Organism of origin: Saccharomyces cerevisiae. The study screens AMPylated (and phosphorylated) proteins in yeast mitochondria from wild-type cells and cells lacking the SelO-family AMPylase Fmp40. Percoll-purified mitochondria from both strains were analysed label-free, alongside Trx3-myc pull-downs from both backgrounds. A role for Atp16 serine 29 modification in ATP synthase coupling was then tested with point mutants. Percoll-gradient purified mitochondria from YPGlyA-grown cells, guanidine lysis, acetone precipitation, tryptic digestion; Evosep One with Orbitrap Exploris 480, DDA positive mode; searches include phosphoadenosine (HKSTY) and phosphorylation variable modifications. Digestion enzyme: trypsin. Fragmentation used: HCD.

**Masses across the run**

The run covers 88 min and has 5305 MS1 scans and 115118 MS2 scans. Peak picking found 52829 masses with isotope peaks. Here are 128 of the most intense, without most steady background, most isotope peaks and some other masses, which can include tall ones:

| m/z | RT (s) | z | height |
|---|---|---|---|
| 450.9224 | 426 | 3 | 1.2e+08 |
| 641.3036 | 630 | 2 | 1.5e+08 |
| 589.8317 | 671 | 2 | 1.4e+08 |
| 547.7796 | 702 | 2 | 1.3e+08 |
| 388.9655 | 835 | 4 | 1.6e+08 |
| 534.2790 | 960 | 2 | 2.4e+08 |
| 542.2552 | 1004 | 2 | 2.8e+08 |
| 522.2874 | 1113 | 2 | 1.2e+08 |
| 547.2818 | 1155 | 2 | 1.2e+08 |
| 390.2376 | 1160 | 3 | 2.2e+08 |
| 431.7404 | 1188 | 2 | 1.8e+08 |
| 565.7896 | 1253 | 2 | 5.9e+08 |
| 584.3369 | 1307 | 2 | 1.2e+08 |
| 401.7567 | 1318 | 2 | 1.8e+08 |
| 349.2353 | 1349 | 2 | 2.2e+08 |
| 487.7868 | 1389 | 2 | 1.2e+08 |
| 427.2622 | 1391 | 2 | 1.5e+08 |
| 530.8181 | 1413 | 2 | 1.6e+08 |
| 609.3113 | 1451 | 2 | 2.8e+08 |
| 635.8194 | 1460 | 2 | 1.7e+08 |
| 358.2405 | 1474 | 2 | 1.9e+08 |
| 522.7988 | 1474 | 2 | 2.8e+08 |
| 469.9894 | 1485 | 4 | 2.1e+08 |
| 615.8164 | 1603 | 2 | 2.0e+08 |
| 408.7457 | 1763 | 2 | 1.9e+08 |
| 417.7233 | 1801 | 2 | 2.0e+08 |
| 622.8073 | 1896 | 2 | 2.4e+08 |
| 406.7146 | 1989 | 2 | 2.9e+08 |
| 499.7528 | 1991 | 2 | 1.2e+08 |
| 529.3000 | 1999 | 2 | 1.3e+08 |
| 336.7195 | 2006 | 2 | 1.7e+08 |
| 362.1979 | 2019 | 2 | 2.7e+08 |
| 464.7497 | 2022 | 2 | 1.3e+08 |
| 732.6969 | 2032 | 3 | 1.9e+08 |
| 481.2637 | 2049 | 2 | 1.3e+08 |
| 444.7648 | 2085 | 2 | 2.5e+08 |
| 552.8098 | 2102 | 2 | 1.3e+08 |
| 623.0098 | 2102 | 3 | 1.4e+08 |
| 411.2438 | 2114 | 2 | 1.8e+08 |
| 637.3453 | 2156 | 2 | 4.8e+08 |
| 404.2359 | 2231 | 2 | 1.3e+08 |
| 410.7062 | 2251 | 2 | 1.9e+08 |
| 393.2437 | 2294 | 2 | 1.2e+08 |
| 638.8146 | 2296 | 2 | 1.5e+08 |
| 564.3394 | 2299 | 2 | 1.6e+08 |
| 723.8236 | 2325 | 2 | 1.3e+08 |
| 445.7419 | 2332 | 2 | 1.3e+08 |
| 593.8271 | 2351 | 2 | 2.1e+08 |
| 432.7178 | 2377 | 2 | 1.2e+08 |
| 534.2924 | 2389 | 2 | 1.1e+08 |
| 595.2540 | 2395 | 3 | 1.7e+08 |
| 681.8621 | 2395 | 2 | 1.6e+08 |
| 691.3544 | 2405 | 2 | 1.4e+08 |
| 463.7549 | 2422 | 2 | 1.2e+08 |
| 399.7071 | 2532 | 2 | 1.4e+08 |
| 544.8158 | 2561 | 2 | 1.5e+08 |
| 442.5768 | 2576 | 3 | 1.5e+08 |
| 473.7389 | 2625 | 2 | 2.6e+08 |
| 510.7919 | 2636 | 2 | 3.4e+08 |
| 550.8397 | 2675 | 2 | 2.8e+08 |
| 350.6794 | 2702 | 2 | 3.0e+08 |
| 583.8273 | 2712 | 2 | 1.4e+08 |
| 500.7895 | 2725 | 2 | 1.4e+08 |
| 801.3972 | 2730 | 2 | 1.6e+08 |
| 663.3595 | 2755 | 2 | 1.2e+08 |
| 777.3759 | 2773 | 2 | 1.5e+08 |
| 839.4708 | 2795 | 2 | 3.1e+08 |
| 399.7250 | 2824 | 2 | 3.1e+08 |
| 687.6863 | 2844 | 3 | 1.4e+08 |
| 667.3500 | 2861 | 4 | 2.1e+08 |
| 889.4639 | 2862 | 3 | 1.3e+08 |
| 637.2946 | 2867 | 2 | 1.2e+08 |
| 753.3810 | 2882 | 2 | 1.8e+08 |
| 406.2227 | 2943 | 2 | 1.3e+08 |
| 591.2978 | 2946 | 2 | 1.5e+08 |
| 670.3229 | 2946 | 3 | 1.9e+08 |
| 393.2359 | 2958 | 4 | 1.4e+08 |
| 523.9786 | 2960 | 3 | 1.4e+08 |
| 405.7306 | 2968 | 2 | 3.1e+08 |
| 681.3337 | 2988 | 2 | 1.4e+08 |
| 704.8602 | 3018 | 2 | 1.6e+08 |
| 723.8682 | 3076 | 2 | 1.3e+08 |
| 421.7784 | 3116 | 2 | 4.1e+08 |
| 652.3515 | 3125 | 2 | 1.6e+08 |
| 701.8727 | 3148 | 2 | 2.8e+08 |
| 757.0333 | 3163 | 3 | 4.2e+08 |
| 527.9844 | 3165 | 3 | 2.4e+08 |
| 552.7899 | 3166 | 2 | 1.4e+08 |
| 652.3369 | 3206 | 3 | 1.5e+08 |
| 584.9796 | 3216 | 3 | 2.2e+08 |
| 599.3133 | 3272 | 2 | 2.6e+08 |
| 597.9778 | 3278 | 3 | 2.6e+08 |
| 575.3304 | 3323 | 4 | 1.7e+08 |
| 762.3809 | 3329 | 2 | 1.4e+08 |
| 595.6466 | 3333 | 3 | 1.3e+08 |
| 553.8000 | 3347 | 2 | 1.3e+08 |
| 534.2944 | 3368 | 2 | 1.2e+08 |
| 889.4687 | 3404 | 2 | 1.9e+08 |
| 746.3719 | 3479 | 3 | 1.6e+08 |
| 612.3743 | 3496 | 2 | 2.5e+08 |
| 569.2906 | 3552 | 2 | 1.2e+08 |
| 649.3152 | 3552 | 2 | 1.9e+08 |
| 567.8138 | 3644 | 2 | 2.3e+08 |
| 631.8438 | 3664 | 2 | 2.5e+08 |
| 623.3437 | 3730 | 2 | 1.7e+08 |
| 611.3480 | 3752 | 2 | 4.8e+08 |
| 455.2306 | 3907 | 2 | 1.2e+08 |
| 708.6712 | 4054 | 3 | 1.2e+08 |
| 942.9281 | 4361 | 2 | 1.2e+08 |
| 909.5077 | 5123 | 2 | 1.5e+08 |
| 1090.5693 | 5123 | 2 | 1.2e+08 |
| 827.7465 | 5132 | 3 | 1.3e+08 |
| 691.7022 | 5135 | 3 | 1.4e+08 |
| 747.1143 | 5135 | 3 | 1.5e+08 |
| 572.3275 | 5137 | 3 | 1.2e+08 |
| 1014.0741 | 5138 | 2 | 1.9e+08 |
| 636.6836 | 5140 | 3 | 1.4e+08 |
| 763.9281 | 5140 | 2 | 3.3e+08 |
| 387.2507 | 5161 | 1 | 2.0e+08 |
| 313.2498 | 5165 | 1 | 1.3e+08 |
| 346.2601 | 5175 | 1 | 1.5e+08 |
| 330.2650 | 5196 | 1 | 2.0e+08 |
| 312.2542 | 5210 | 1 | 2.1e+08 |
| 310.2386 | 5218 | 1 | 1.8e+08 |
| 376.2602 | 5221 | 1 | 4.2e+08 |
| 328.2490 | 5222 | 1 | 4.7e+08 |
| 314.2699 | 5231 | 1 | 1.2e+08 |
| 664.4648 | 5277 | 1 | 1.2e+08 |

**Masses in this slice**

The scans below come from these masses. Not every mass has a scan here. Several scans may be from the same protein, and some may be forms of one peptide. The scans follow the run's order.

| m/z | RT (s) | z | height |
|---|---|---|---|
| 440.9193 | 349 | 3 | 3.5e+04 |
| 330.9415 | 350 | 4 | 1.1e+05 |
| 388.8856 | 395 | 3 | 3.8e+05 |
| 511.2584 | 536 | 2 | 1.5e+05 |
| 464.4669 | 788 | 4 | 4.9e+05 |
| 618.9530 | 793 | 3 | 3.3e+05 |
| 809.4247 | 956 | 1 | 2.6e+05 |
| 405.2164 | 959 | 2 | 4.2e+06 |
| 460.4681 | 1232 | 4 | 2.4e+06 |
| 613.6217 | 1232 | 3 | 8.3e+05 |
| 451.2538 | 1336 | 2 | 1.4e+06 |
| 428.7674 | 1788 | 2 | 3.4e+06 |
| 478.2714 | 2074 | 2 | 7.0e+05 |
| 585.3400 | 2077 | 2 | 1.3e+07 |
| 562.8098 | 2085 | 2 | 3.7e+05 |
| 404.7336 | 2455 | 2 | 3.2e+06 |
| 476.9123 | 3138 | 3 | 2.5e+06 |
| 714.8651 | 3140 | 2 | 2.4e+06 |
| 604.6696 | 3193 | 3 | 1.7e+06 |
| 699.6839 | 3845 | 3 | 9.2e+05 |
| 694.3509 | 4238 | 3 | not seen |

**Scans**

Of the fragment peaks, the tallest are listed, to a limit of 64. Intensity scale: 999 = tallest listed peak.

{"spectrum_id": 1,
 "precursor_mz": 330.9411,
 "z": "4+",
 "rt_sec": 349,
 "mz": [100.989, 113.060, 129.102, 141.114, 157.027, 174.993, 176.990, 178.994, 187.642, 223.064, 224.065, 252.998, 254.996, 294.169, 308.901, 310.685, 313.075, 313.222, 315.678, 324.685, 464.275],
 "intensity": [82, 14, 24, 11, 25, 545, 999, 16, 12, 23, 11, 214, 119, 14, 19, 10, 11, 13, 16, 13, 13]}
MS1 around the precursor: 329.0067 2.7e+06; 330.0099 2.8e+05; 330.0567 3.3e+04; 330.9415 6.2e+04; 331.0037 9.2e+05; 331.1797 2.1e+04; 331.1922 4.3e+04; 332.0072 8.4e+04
Hits:
  RHLGPSPSDVKK	0.90
Source protein: Glycine dehydrogenase (decarboxylating), mitochondrial (GCV2, P49095)
Fragment assignments: y1-H2O (129.102) | b6-H2O++ (315.678) | b2 (294.169) | b6++ (324.685) | b4 (464.275) | y3++ (187.642)

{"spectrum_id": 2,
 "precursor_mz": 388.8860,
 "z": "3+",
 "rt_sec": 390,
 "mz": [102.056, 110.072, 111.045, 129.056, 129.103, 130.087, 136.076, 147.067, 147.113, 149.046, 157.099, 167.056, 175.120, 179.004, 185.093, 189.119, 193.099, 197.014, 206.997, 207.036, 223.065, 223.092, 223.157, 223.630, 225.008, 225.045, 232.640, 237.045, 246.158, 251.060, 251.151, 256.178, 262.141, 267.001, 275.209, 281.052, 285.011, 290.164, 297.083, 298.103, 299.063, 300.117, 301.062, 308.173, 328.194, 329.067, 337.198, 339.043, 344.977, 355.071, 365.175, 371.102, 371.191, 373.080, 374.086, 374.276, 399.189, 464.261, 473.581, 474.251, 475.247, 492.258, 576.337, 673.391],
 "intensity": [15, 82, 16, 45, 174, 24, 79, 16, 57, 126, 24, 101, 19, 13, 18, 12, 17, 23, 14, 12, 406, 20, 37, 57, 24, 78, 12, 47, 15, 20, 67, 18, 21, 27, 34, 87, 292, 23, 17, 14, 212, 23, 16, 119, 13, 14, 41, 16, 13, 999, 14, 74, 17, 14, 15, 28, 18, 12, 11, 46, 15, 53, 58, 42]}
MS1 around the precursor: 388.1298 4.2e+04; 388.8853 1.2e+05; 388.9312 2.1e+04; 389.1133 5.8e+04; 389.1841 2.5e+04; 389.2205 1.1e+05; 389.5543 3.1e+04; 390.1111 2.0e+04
Hits:
  HLGPSPSDVKK	0.99
Source protein: Glycine dehydrogenase (decarboxylating), mitochondrial (GCV2, P49095)
Fragment assignments: y1-H2O (129.103) | b3 (308.173) | imm. H (110.072) | b2 (251.151) | y5 (576.337) | y1 (147.113) | b5 (492.258) | b5-H2O (474.251) | y6 (673.391) | y6++ (337.198) | a2 (223.157) | y2 (275.209) | y3 (374.276) | y1-NH3 (130.087) | b3-H2O (290.164) | y6-H2O++ (328.194) | a5 (464.261)

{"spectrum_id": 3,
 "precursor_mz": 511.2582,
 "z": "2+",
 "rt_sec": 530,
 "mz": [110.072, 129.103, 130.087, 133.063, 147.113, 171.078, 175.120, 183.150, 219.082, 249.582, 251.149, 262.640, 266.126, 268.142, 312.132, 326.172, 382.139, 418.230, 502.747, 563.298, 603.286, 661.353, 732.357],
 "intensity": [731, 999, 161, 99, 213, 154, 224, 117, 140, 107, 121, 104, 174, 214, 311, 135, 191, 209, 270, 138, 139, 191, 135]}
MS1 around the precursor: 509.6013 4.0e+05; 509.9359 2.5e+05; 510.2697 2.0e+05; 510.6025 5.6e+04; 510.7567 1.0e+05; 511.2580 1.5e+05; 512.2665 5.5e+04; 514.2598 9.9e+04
Hits: unassigned

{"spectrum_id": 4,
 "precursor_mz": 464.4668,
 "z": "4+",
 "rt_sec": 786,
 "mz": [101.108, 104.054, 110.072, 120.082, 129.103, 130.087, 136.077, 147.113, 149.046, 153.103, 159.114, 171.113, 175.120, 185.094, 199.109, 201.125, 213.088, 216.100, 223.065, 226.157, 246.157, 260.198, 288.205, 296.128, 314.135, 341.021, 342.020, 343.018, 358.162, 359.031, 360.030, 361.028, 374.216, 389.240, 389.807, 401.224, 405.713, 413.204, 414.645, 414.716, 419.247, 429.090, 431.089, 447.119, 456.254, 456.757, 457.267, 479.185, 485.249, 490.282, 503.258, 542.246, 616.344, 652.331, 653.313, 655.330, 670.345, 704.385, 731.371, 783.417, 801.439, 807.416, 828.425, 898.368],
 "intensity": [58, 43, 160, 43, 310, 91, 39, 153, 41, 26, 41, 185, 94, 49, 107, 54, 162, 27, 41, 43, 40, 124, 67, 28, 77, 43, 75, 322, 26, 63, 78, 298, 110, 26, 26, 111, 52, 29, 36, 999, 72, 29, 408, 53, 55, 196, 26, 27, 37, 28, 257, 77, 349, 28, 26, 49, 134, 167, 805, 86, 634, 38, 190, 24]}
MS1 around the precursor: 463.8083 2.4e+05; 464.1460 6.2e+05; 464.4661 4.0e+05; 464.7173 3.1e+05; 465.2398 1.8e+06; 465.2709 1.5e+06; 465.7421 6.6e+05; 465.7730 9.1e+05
Hits:
  NEVFHM[Oxidation]HHSETAMLR	0.90
Source protein: Glycine dehydrogenase (decarboxylating), mitochondrial (GCV2, P49095)
Fragment assignments: imm. H (110.072) | y1 (175.120) | y3 (419.247) | y2 (288.205) | imm. F (120.082) | imm. M (104.054) | y7 (807.416) | y4 (490.282) | a2 (216.100)
Apparently also in the isolation window: TPDLEQAR (2+), giving b2 (199.109) | y2 (246.157) | b3 (314.135) | y3 (374.216) | y4 (503.258) | y5 (616.344) | y6 (731.371) | y7 (828.425)

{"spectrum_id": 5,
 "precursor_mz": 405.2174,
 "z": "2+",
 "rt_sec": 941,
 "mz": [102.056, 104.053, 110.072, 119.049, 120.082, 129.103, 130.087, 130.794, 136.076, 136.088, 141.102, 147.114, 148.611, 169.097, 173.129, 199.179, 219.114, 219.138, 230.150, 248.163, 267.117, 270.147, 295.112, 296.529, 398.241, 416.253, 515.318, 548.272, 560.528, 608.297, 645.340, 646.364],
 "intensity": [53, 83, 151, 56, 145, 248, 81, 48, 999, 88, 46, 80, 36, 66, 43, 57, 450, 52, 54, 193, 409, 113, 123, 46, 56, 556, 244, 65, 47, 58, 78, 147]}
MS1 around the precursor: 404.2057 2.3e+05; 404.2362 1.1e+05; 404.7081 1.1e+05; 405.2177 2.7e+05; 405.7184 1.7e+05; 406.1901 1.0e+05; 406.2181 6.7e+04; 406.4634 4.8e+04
Hits:
  YMVPATK	0.99
Source protein: Large ribosomal subunit protein bL19m (IMG1, P25626)
Fragment assignments: imm. Y (136.076) | y4 (416.253) | a2 (267.117) | y1-H2O (129.103) | y5 (515.318) | y2 (248.163) | y6 (646.364) | b2 (295.112) | internal PAT (270.147) | imm. M (104.053) | y1-NH3 (130.087) | y1 (147.114) | internal PA (169.097) | y4-H2O (398.241) | y2-H2O (230.150) | internal PA-CO (141.102)

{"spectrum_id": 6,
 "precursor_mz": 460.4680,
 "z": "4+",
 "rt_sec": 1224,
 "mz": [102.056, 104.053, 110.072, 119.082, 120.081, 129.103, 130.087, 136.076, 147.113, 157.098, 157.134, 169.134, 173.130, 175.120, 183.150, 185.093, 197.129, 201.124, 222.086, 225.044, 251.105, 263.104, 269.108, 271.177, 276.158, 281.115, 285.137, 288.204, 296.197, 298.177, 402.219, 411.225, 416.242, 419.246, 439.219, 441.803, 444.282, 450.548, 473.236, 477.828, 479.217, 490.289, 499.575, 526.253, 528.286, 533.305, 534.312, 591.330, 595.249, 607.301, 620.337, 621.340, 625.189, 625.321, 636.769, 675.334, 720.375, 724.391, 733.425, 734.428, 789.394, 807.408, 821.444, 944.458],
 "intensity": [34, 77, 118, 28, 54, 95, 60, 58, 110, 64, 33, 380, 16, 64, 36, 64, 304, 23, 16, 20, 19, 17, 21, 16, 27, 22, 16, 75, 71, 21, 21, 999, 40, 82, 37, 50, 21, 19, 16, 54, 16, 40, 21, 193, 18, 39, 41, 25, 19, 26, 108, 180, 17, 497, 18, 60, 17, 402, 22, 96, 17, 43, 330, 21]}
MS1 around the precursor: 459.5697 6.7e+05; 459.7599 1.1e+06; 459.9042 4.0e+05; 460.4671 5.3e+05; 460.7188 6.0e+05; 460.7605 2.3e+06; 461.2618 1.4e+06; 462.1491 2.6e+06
Relative to scan 4, the neutral mass is about 16.00 Da lighter. Shared peaks include scan 4's y1, y2, y3, y4 and y7.
Hits:
  NEVFHMHHSETAMLR	0.90
Source protein: Glycine dehydrogenase (decarboxylating), mitochondrial (GCV2, P49095)
Fragment assignments: imm. H (110.072) | y3 (419.246) | imm. M (104.053) | y2 (288.204) | y1 (175.120) | imm. F (120.081) | y7 (807.408) | y4 (490.289) | imm. E (102.056) | y5 (591.330) | y3-NH3 (402.219) | y8 (944.458) | y12+++ (499.575) | y11+++ (450.548) | y7-H2O (789.394) | y6 (720.375) | y2-NH3 (271.177)
Apparently also in the isolation window: VPVVSYEK (2+), giving y1 (147.113) | b2 (197.129) | y2 (276.158) | b3 (296.197) | y3 (439.219) | y4 (526.253) | y5 (625.321) | y6 (724.391) | y7 (821.444)

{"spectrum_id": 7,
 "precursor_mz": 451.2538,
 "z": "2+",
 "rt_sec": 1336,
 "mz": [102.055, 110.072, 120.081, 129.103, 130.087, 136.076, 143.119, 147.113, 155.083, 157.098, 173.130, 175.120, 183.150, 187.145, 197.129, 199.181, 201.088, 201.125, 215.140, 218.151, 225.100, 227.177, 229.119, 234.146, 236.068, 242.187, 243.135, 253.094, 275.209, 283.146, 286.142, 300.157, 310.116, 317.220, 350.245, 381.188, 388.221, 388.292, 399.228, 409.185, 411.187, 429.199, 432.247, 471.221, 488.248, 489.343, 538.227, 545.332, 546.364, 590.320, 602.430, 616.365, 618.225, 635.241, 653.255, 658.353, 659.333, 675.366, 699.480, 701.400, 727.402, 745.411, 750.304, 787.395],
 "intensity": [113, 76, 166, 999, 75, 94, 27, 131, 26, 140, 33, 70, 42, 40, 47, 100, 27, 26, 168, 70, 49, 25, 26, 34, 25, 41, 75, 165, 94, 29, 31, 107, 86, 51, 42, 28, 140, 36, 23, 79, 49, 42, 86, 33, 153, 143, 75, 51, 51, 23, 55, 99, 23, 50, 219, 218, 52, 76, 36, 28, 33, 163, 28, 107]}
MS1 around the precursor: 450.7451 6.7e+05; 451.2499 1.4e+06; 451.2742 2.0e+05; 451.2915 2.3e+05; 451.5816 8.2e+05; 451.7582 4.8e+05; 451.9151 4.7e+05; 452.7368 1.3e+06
Hits:
  GVEAIDVAK	0.99
Source protein: Glycine dehydrogenase (decarboxylating), mitochondrial (GCV2, P49095)
Fragment assignments: a2 (129.103) | y7 (745.411) | b2 (157.098) | y1 (147.113) | imm. E (102.055) | internal VEA (300.157) | y6 (616.365) | y4 (432.247) | y1-NH3 (130.087) | y2 (218.151) | y5 (545.332) | y3 (317.220) | internal EAID (429.199) | y7-H2O (727.402) | b3 (286.142) | y2-NH3 (201.125) | internal AIDV (399.228)
Apparently also in the isolation window: DHGVEDPLTLKK (3+), giving b2 (253.094) | y2 (275.209) | b3 (310.116) | y3 (388.292) | b4 (409.185) | y4 (489.343) | b5 (538.227) | y5 (602.430) | b6 (653.255) | y6 (699.480) | b7 (750.304)

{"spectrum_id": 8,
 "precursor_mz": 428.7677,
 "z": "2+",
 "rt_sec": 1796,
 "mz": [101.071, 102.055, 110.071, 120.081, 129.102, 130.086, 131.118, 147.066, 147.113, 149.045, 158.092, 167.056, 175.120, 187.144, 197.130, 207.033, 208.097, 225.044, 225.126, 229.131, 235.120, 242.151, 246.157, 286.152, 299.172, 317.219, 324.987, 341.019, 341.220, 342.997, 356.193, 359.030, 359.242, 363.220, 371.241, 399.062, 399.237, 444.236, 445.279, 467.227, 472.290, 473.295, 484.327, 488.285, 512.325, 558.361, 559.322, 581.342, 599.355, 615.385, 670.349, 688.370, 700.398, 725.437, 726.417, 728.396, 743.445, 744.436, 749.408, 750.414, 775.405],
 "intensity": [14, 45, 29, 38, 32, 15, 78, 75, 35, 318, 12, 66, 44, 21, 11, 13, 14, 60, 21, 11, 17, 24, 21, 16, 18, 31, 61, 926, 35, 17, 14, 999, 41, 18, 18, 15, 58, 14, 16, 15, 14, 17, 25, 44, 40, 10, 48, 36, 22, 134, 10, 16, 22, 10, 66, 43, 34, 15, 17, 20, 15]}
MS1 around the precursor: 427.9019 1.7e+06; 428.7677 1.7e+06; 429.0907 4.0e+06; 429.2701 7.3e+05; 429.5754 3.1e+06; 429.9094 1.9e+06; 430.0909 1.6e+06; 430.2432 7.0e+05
Hits:
  LQGLQGLK	0.90
Source protein: Uncharacterized hydrolase YOR131C (YOR131C, Q12486)
Fragment assignments: y6 (615.385) | y7-NH3 (726.417) | y1 (147.113) | y7 (743.445) | y1-H2O (129.102) | y3 (317.219) | b2 (242.151) | b2-NH3 (225.126) | b3 (299.172) | y4 (445.279) | y1-NH3 (130.086) | imm. Q (101.071) | y5 (558.361)
Apparently also in the isolation window: RELLSEAEIAR (3+), giving y1 (175.120) | y2 (246.157) | b2 (286.152) | y3 (359.242) | b3 (399.237) | y4 (488.285) | b4 (512.325) | y5 (559.322) | b5 (599.355) | b6 (728.396)

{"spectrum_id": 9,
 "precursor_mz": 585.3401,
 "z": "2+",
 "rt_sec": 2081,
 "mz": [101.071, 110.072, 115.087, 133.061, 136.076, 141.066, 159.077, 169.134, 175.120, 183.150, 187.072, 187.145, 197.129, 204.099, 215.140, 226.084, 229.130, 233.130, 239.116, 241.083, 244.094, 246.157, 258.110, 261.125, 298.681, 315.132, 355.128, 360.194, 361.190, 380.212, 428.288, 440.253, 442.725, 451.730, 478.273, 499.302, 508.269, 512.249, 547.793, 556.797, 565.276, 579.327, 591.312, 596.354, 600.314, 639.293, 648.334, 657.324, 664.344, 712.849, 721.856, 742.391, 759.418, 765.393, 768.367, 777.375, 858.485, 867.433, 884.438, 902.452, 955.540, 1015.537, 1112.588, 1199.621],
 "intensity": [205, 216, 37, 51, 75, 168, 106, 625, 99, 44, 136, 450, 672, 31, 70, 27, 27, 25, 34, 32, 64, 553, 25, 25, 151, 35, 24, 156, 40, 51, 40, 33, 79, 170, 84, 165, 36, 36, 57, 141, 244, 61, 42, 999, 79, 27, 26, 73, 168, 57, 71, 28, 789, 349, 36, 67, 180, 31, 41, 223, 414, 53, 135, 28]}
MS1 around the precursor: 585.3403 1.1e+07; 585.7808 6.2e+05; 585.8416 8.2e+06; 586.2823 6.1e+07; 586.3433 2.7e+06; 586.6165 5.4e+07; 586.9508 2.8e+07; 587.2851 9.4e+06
Hits:
  TIPVYPPVQR	0.99
Source protein: Large ribosomal subunit protein bL19m (IMG1, P25626)
Fragment assignments: y5 (596.354) | y6 (759.418) | b2-H2O (197.129) | a2 (187.145) | y8 (955.540) | imm. Q (101.071) | y7 (858.485) | y4 (499.302) | internal PVY (360.194) | y5++ (298.681) | y1 (175.120) | y8++ (478.273) | imm. Y (136.076) | b2 (215.140) | y5-NH3 (579.327) | y6++ (380.212) | y6-NH3 (742.391) | internal YP (261.125) | internal YP-CO (233.130)

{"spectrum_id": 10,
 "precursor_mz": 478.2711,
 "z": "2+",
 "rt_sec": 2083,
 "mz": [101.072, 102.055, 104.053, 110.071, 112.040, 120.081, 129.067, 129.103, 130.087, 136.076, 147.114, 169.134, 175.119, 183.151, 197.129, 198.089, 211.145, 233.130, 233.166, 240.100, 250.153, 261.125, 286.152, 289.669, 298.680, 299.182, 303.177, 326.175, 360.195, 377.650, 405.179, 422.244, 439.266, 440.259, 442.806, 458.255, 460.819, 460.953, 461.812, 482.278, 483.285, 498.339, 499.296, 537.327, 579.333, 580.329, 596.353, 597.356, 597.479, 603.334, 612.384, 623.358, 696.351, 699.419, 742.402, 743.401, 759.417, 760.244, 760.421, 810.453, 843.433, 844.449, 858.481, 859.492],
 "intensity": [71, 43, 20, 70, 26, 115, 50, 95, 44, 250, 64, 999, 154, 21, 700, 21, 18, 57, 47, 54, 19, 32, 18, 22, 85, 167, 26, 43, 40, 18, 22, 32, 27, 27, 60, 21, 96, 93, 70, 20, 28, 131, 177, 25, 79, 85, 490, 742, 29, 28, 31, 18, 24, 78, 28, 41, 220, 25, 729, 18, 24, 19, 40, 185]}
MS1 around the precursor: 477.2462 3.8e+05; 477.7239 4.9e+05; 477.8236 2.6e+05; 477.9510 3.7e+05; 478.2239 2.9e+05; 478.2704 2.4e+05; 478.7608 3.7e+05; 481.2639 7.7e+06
Compared with scan 9, this peptide measures about 214.14 Da lighter. Shared peaks include that scan's y1, y4, y5, y5++, y6 and y7.
Hits:
  PVYPPVQR	0.99
Source protein: Large ribosomal subunit protein bL19m (IMG1, P25626)
Fragment assignments: a2 (169.134) | b2 (197.129) | y5 (596.353) | imm. Y (136.076) | y6 (759.417) | y4 (499.296) | y1 (175.119) | y5++ (298.680) | imm. Q (101.072) | internal YP-CO (233.130) | b3 (360.195) | y7 (858.481) | internal PPVQ (422.244) | internal YP (261.125) | y2 (303.177) | y4-NH3 (482.278) | y4++ (250.153) | y2-NH3 (286.152)

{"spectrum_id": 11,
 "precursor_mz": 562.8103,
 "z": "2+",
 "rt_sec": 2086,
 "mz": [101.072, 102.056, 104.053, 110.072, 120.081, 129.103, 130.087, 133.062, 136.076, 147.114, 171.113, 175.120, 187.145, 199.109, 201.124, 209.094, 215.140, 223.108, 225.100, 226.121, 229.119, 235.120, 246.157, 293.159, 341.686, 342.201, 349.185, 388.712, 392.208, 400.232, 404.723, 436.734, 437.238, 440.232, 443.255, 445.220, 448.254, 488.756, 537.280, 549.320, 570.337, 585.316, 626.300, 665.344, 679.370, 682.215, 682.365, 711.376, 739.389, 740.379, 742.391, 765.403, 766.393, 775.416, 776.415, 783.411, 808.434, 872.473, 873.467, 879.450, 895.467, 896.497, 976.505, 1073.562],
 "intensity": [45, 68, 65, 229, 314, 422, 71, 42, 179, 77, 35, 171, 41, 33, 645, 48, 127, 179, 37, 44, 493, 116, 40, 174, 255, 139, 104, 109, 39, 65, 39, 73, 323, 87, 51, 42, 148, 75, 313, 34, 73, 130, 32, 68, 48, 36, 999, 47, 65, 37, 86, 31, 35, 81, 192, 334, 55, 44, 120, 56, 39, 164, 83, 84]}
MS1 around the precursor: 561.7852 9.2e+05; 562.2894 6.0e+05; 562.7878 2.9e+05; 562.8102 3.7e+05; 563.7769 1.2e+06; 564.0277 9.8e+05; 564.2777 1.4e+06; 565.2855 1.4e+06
Hits:
  DLLTPHVSSR	0.99
Source protein: Large ribosomal subunit protein bL19m (IMG1, P25626)
Fragment assignments: y6 (682.365) | a2 (201.124) | b2 (229.119) | y7 (783.411) | y6++ (341.686) | imm. H (110.072) | b7 (776.415) | y5++ (293.159) | y1 (175.120) | y8 (896.497) | y4 (448.254) | b3 (342.201) | y5 (585.316) | internal LT (215.140) | internal PH (235.120) | b7++ (388.712) | y3 (349.185) | y8-NH3++ (440.232) | y6-NH3 (665.344) | b4 (443.255) | internal LT-CO (187.145) | y7++ (392.208) | internal TP-CO (171.113) | y7-NH3 (766.393) | internal TP (199.109) | y7-H2O (765.403)

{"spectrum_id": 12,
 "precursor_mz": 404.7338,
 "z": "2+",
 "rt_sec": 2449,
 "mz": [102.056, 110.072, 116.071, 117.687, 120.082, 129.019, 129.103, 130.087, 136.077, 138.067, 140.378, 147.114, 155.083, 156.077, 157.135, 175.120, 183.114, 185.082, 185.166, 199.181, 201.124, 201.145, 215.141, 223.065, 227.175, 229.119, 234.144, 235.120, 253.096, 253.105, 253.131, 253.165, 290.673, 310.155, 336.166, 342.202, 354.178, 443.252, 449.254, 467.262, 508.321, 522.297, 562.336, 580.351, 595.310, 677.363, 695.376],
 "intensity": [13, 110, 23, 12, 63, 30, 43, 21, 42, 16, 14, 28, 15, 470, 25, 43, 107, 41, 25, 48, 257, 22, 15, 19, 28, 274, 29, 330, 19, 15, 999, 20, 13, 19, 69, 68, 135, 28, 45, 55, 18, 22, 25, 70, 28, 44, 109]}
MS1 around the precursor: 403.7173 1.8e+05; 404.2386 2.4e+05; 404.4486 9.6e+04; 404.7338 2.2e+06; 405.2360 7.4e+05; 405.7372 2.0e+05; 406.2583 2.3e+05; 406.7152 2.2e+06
Hits:
  IDLLTPH	0.99
Source protein: Large ribosomal subunit protein bL19m (IMG1, P25626)
Fragment assignments: y2 (253.131) | y1 (156.077) | y2-H2O (235.120) | b2 (229.119) | a2 (201.124) | y3 (354.178) | imm. H (110.072) | y6 (695.376) | y5 (580.351) | y3-H2O (336.166) | b3 (342.202) | y4 (467.262) | internal LL-CO (199.181) | y4-H2O (449.254) | y6-H2O (677.363) | internal LL (227.175) | internal DLLT (443.252) | y5-H2O (562.336) | y1-H2O (138.067) | internal LT (215.141)

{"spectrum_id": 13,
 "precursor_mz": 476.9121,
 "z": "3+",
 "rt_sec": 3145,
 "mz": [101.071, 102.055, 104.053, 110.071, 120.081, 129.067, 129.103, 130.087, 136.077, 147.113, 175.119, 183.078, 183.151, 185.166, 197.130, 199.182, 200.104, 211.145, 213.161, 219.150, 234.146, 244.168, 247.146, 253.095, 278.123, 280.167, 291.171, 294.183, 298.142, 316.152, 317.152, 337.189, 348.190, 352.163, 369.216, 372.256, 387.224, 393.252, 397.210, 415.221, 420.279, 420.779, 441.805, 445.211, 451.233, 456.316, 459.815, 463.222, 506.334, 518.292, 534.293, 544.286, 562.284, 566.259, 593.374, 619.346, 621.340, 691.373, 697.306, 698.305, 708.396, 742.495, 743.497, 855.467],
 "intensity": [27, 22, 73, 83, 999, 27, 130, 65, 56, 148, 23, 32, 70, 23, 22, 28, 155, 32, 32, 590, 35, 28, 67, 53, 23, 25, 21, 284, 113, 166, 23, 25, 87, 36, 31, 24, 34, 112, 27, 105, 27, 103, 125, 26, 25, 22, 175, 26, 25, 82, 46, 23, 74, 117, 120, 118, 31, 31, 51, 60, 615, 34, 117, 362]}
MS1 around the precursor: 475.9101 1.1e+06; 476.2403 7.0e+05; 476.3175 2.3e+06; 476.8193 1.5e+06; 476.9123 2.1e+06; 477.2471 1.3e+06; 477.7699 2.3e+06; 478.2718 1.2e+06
Hits:
  HDVVDMITGIGGSK	0.99
Source protein: Glycine dehydrogenase (decarboxylating), mitochondrial (GCV2, P49095)
Fragment assignments: y1 (147.113) | y1-H2O (129.103) | y7 (619.346) | b5 (566.259) | y4 (348.190) | imm. H (110.071) | y6 (518.292) | imm. M (104.053) | y1-NH3 (130.087) | b2 (253.095) | b6 (697.306) | b3 (352.163) | y2 (234.146) | b4 (451.233) | y3 (291.171)

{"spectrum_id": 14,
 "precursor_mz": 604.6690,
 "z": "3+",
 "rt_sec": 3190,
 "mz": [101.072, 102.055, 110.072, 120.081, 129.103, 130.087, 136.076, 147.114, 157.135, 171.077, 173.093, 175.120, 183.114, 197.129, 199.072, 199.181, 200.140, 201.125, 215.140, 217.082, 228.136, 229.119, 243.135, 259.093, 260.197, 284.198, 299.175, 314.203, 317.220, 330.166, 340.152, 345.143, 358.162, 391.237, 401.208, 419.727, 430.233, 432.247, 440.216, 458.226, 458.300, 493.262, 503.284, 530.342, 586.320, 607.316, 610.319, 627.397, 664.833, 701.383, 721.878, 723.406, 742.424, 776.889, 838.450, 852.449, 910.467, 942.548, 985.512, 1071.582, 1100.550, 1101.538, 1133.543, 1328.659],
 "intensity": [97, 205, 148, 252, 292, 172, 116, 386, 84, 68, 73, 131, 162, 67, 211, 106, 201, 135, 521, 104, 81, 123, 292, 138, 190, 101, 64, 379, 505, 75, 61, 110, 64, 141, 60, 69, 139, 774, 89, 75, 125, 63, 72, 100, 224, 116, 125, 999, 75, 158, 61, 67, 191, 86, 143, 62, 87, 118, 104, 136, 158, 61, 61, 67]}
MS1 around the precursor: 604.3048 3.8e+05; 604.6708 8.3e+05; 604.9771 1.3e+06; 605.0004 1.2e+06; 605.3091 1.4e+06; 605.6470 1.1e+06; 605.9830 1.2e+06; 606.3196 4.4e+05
Hits:
  QVALSEIESLDPGAVKR	0.99
Source protein: Large ribosomal subunit protein bL19m (IMG1, P25626)
Fragment assignments: y6 (627.397) | y6++ (314.203) | imm. E (102.055) | a2 (200.140) | y7 (742.424) | y10 (1071.582) | y1 (175.120) | b6-H2O (610.319) | y9 (942.548) | internal VAL (284.198) | y5 (530.342) | a1 (101.072) | b2 (228.136) | internal LSE (330.166) | b7-H2O (723.406) | b3 (299.175) | b8-H2O (852.449) | internal ALSE (401.208)
Apparently also in the isolation window: IEELDLDFHNEPTLK (3+), giving y1 (147.114) | b2 (243.135) | y2 (260.197) | y4 (458.300) | y6 (701.383) | y7 (838.450) | y8 (985.512) | y9 (1100.550) | y11 (1328.659)

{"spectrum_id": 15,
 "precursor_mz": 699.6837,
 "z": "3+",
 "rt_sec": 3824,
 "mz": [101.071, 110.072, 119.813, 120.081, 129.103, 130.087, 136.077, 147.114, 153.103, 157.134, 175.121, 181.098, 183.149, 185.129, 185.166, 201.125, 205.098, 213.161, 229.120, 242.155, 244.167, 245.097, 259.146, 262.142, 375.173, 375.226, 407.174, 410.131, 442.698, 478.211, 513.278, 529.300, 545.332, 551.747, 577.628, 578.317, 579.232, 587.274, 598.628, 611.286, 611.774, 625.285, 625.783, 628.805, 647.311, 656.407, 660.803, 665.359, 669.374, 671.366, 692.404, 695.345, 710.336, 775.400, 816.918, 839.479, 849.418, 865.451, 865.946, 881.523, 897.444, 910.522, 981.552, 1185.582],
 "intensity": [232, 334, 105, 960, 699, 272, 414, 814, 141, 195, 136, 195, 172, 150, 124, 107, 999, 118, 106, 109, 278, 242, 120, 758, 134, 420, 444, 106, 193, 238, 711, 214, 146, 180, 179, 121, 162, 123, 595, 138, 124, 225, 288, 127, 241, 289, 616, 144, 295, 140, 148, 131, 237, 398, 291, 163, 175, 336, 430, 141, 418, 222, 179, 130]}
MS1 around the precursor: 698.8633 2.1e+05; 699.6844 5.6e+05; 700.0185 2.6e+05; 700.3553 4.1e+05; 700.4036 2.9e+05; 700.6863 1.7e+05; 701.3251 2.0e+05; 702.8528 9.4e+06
Hits:
  FGVPM[Oxidation]GYGGPHAAFFAVIDK	0.99
Source protein: Glycine dehydrogenase (decarboxylating), mitochondrial (GCV2, P49095)
Fragment assignments: b2 (205.098) | imm. F (120.081) | y1 (147.114) | y2 (262.142) | y1-H2O (129.103) | y17+++ (598.628) | y17-CH4SO++ iso1 (865.946) | y3 (375.226) | y17++ (897.444) | imm. Y (136.077) | y15++ (775.400) | y17-CH4SO++ (865.451) | imm. H (110.072) | y1-NH3 (130.087) | y8 (910.522) | y9 (981.552) | y7 (839.479) | y6 (692.404) | y5 (545.332) | y13++ (665.359) | b6-H2O (587.274)

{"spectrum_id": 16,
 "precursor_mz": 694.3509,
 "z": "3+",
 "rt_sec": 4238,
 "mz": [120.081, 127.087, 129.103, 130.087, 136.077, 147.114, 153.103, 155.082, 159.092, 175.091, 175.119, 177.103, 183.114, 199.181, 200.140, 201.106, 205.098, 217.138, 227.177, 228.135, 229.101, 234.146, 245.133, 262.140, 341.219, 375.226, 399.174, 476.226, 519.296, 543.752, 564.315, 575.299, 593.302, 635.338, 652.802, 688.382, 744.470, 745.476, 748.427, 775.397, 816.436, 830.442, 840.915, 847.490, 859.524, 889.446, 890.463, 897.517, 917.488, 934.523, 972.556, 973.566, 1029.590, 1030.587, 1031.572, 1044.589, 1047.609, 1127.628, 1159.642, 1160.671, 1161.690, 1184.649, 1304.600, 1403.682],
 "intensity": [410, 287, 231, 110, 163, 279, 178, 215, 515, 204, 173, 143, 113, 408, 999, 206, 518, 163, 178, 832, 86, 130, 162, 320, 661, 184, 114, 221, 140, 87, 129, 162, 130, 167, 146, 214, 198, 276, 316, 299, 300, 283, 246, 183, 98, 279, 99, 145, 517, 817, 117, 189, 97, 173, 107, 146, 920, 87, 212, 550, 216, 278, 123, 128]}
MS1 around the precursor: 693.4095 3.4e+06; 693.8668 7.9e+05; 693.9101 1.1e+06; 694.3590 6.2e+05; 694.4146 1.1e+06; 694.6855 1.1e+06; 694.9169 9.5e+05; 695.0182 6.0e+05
Compared with scan 15, the neutral mass is about 16.00 Da lighter. The peaks in common include scan 15's b2, y1, y2, y3 and y15++. Shifted by that mass, divided by the ion's charge: that scan's y17++ to 889.446, y17+++ to 593.302.
Hits:
  FGVPMGYGGPHAAFFAVIDK	0.90
Source protein: Glycine dehydrogenase (decarboxylating), mitochondrial (GCV2, P49095)
Fragment assignments: b2 (205.098) | imm. F (120.081) | y2 (262.140) | y15++ (775.397) | y1 (147.114) | y17++ (889.446) | y16++ (840.915) | y1-H2O (129.103) | y3 (375.226) | imm. Y (136.077) | a2 (177.103) | y17+++ (593.302) | y1-NH3 (130.087)
Apparently also in the isolation window: AMGPLTQLVWDR (2+), giving y1 (175.119) | y3 (476.226) | y4 (575.299) | y5 (688.382) | y6 (816.436) | y7 (917.488) | y9 (1127.628) | y10 (1184.649)

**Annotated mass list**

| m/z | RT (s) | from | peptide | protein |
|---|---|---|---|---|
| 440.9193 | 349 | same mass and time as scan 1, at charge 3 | RHLGPSPSDVKK | GCV2 |
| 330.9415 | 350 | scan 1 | RHLGPSPSDVKK | GCV2 |
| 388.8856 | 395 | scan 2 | HLGPSPSDVKK | GCV2 |
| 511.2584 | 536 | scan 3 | unassigned | - |
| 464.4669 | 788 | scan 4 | NEVFHM[Oxidation]HHSETAMLR | GCV2 |
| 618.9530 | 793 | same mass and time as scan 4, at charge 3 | NEVFHM[Oxidation]HHSETAMLR | GCV2 |
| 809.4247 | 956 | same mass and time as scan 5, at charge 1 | YMVPATK | IMG1 |
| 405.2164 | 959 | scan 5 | YMVPATK | IMG1 |
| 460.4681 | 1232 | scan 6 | NEVFHMHHSETAMLR | GCV2 |
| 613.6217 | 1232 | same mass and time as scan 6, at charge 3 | NEVFHMHHSETAMLR | GCV2 |
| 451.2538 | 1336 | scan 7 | GVEAIDVAK | GCV2 |
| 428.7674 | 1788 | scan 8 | LQGLQGLK | YOR131C |
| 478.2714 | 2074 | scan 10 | PVYPPVQR | IMG1 |
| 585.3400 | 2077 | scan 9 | TIPVYPPVQR | IMG1 |
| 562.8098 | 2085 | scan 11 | DLLTPHVSSR | IMG1 |
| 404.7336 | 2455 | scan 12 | IDLLTPH | IMG1 |
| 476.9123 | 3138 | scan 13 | HDVVDMITGIGGSK | GCV2 |
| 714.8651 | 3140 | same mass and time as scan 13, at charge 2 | HDVVDMITGIGGSK | GCV2 |
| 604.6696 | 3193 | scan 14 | QVALSEIESLDPGAVKR | IMG1 |
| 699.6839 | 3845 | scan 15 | FGVPM[Oxidation]GYGGPHAAFFAVIDK | GCV2 |
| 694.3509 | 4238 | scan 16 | FGVPMGYGGPHAAFFAVIDK | GCV2 |

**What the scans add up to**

- Scans 1, 2, 4, 6, 7, 13, 15 and 16: 6 peptides of Glycine dehydrogenase (decarboxylating), mitochondrial (GCV2, P49095). These scans cover residues 70-81, 338-357, 541-555, 802-815 and 897-905 of its 1034 residues.
- Scans 5, 9, 10, 11, 12 and 14: 6 peptides of Large ribosomal subunit protein bL19m (IMG1, P25626). These scans cover residues 16-22, 25-34, 43-59 and 133-143 of its 169 residues.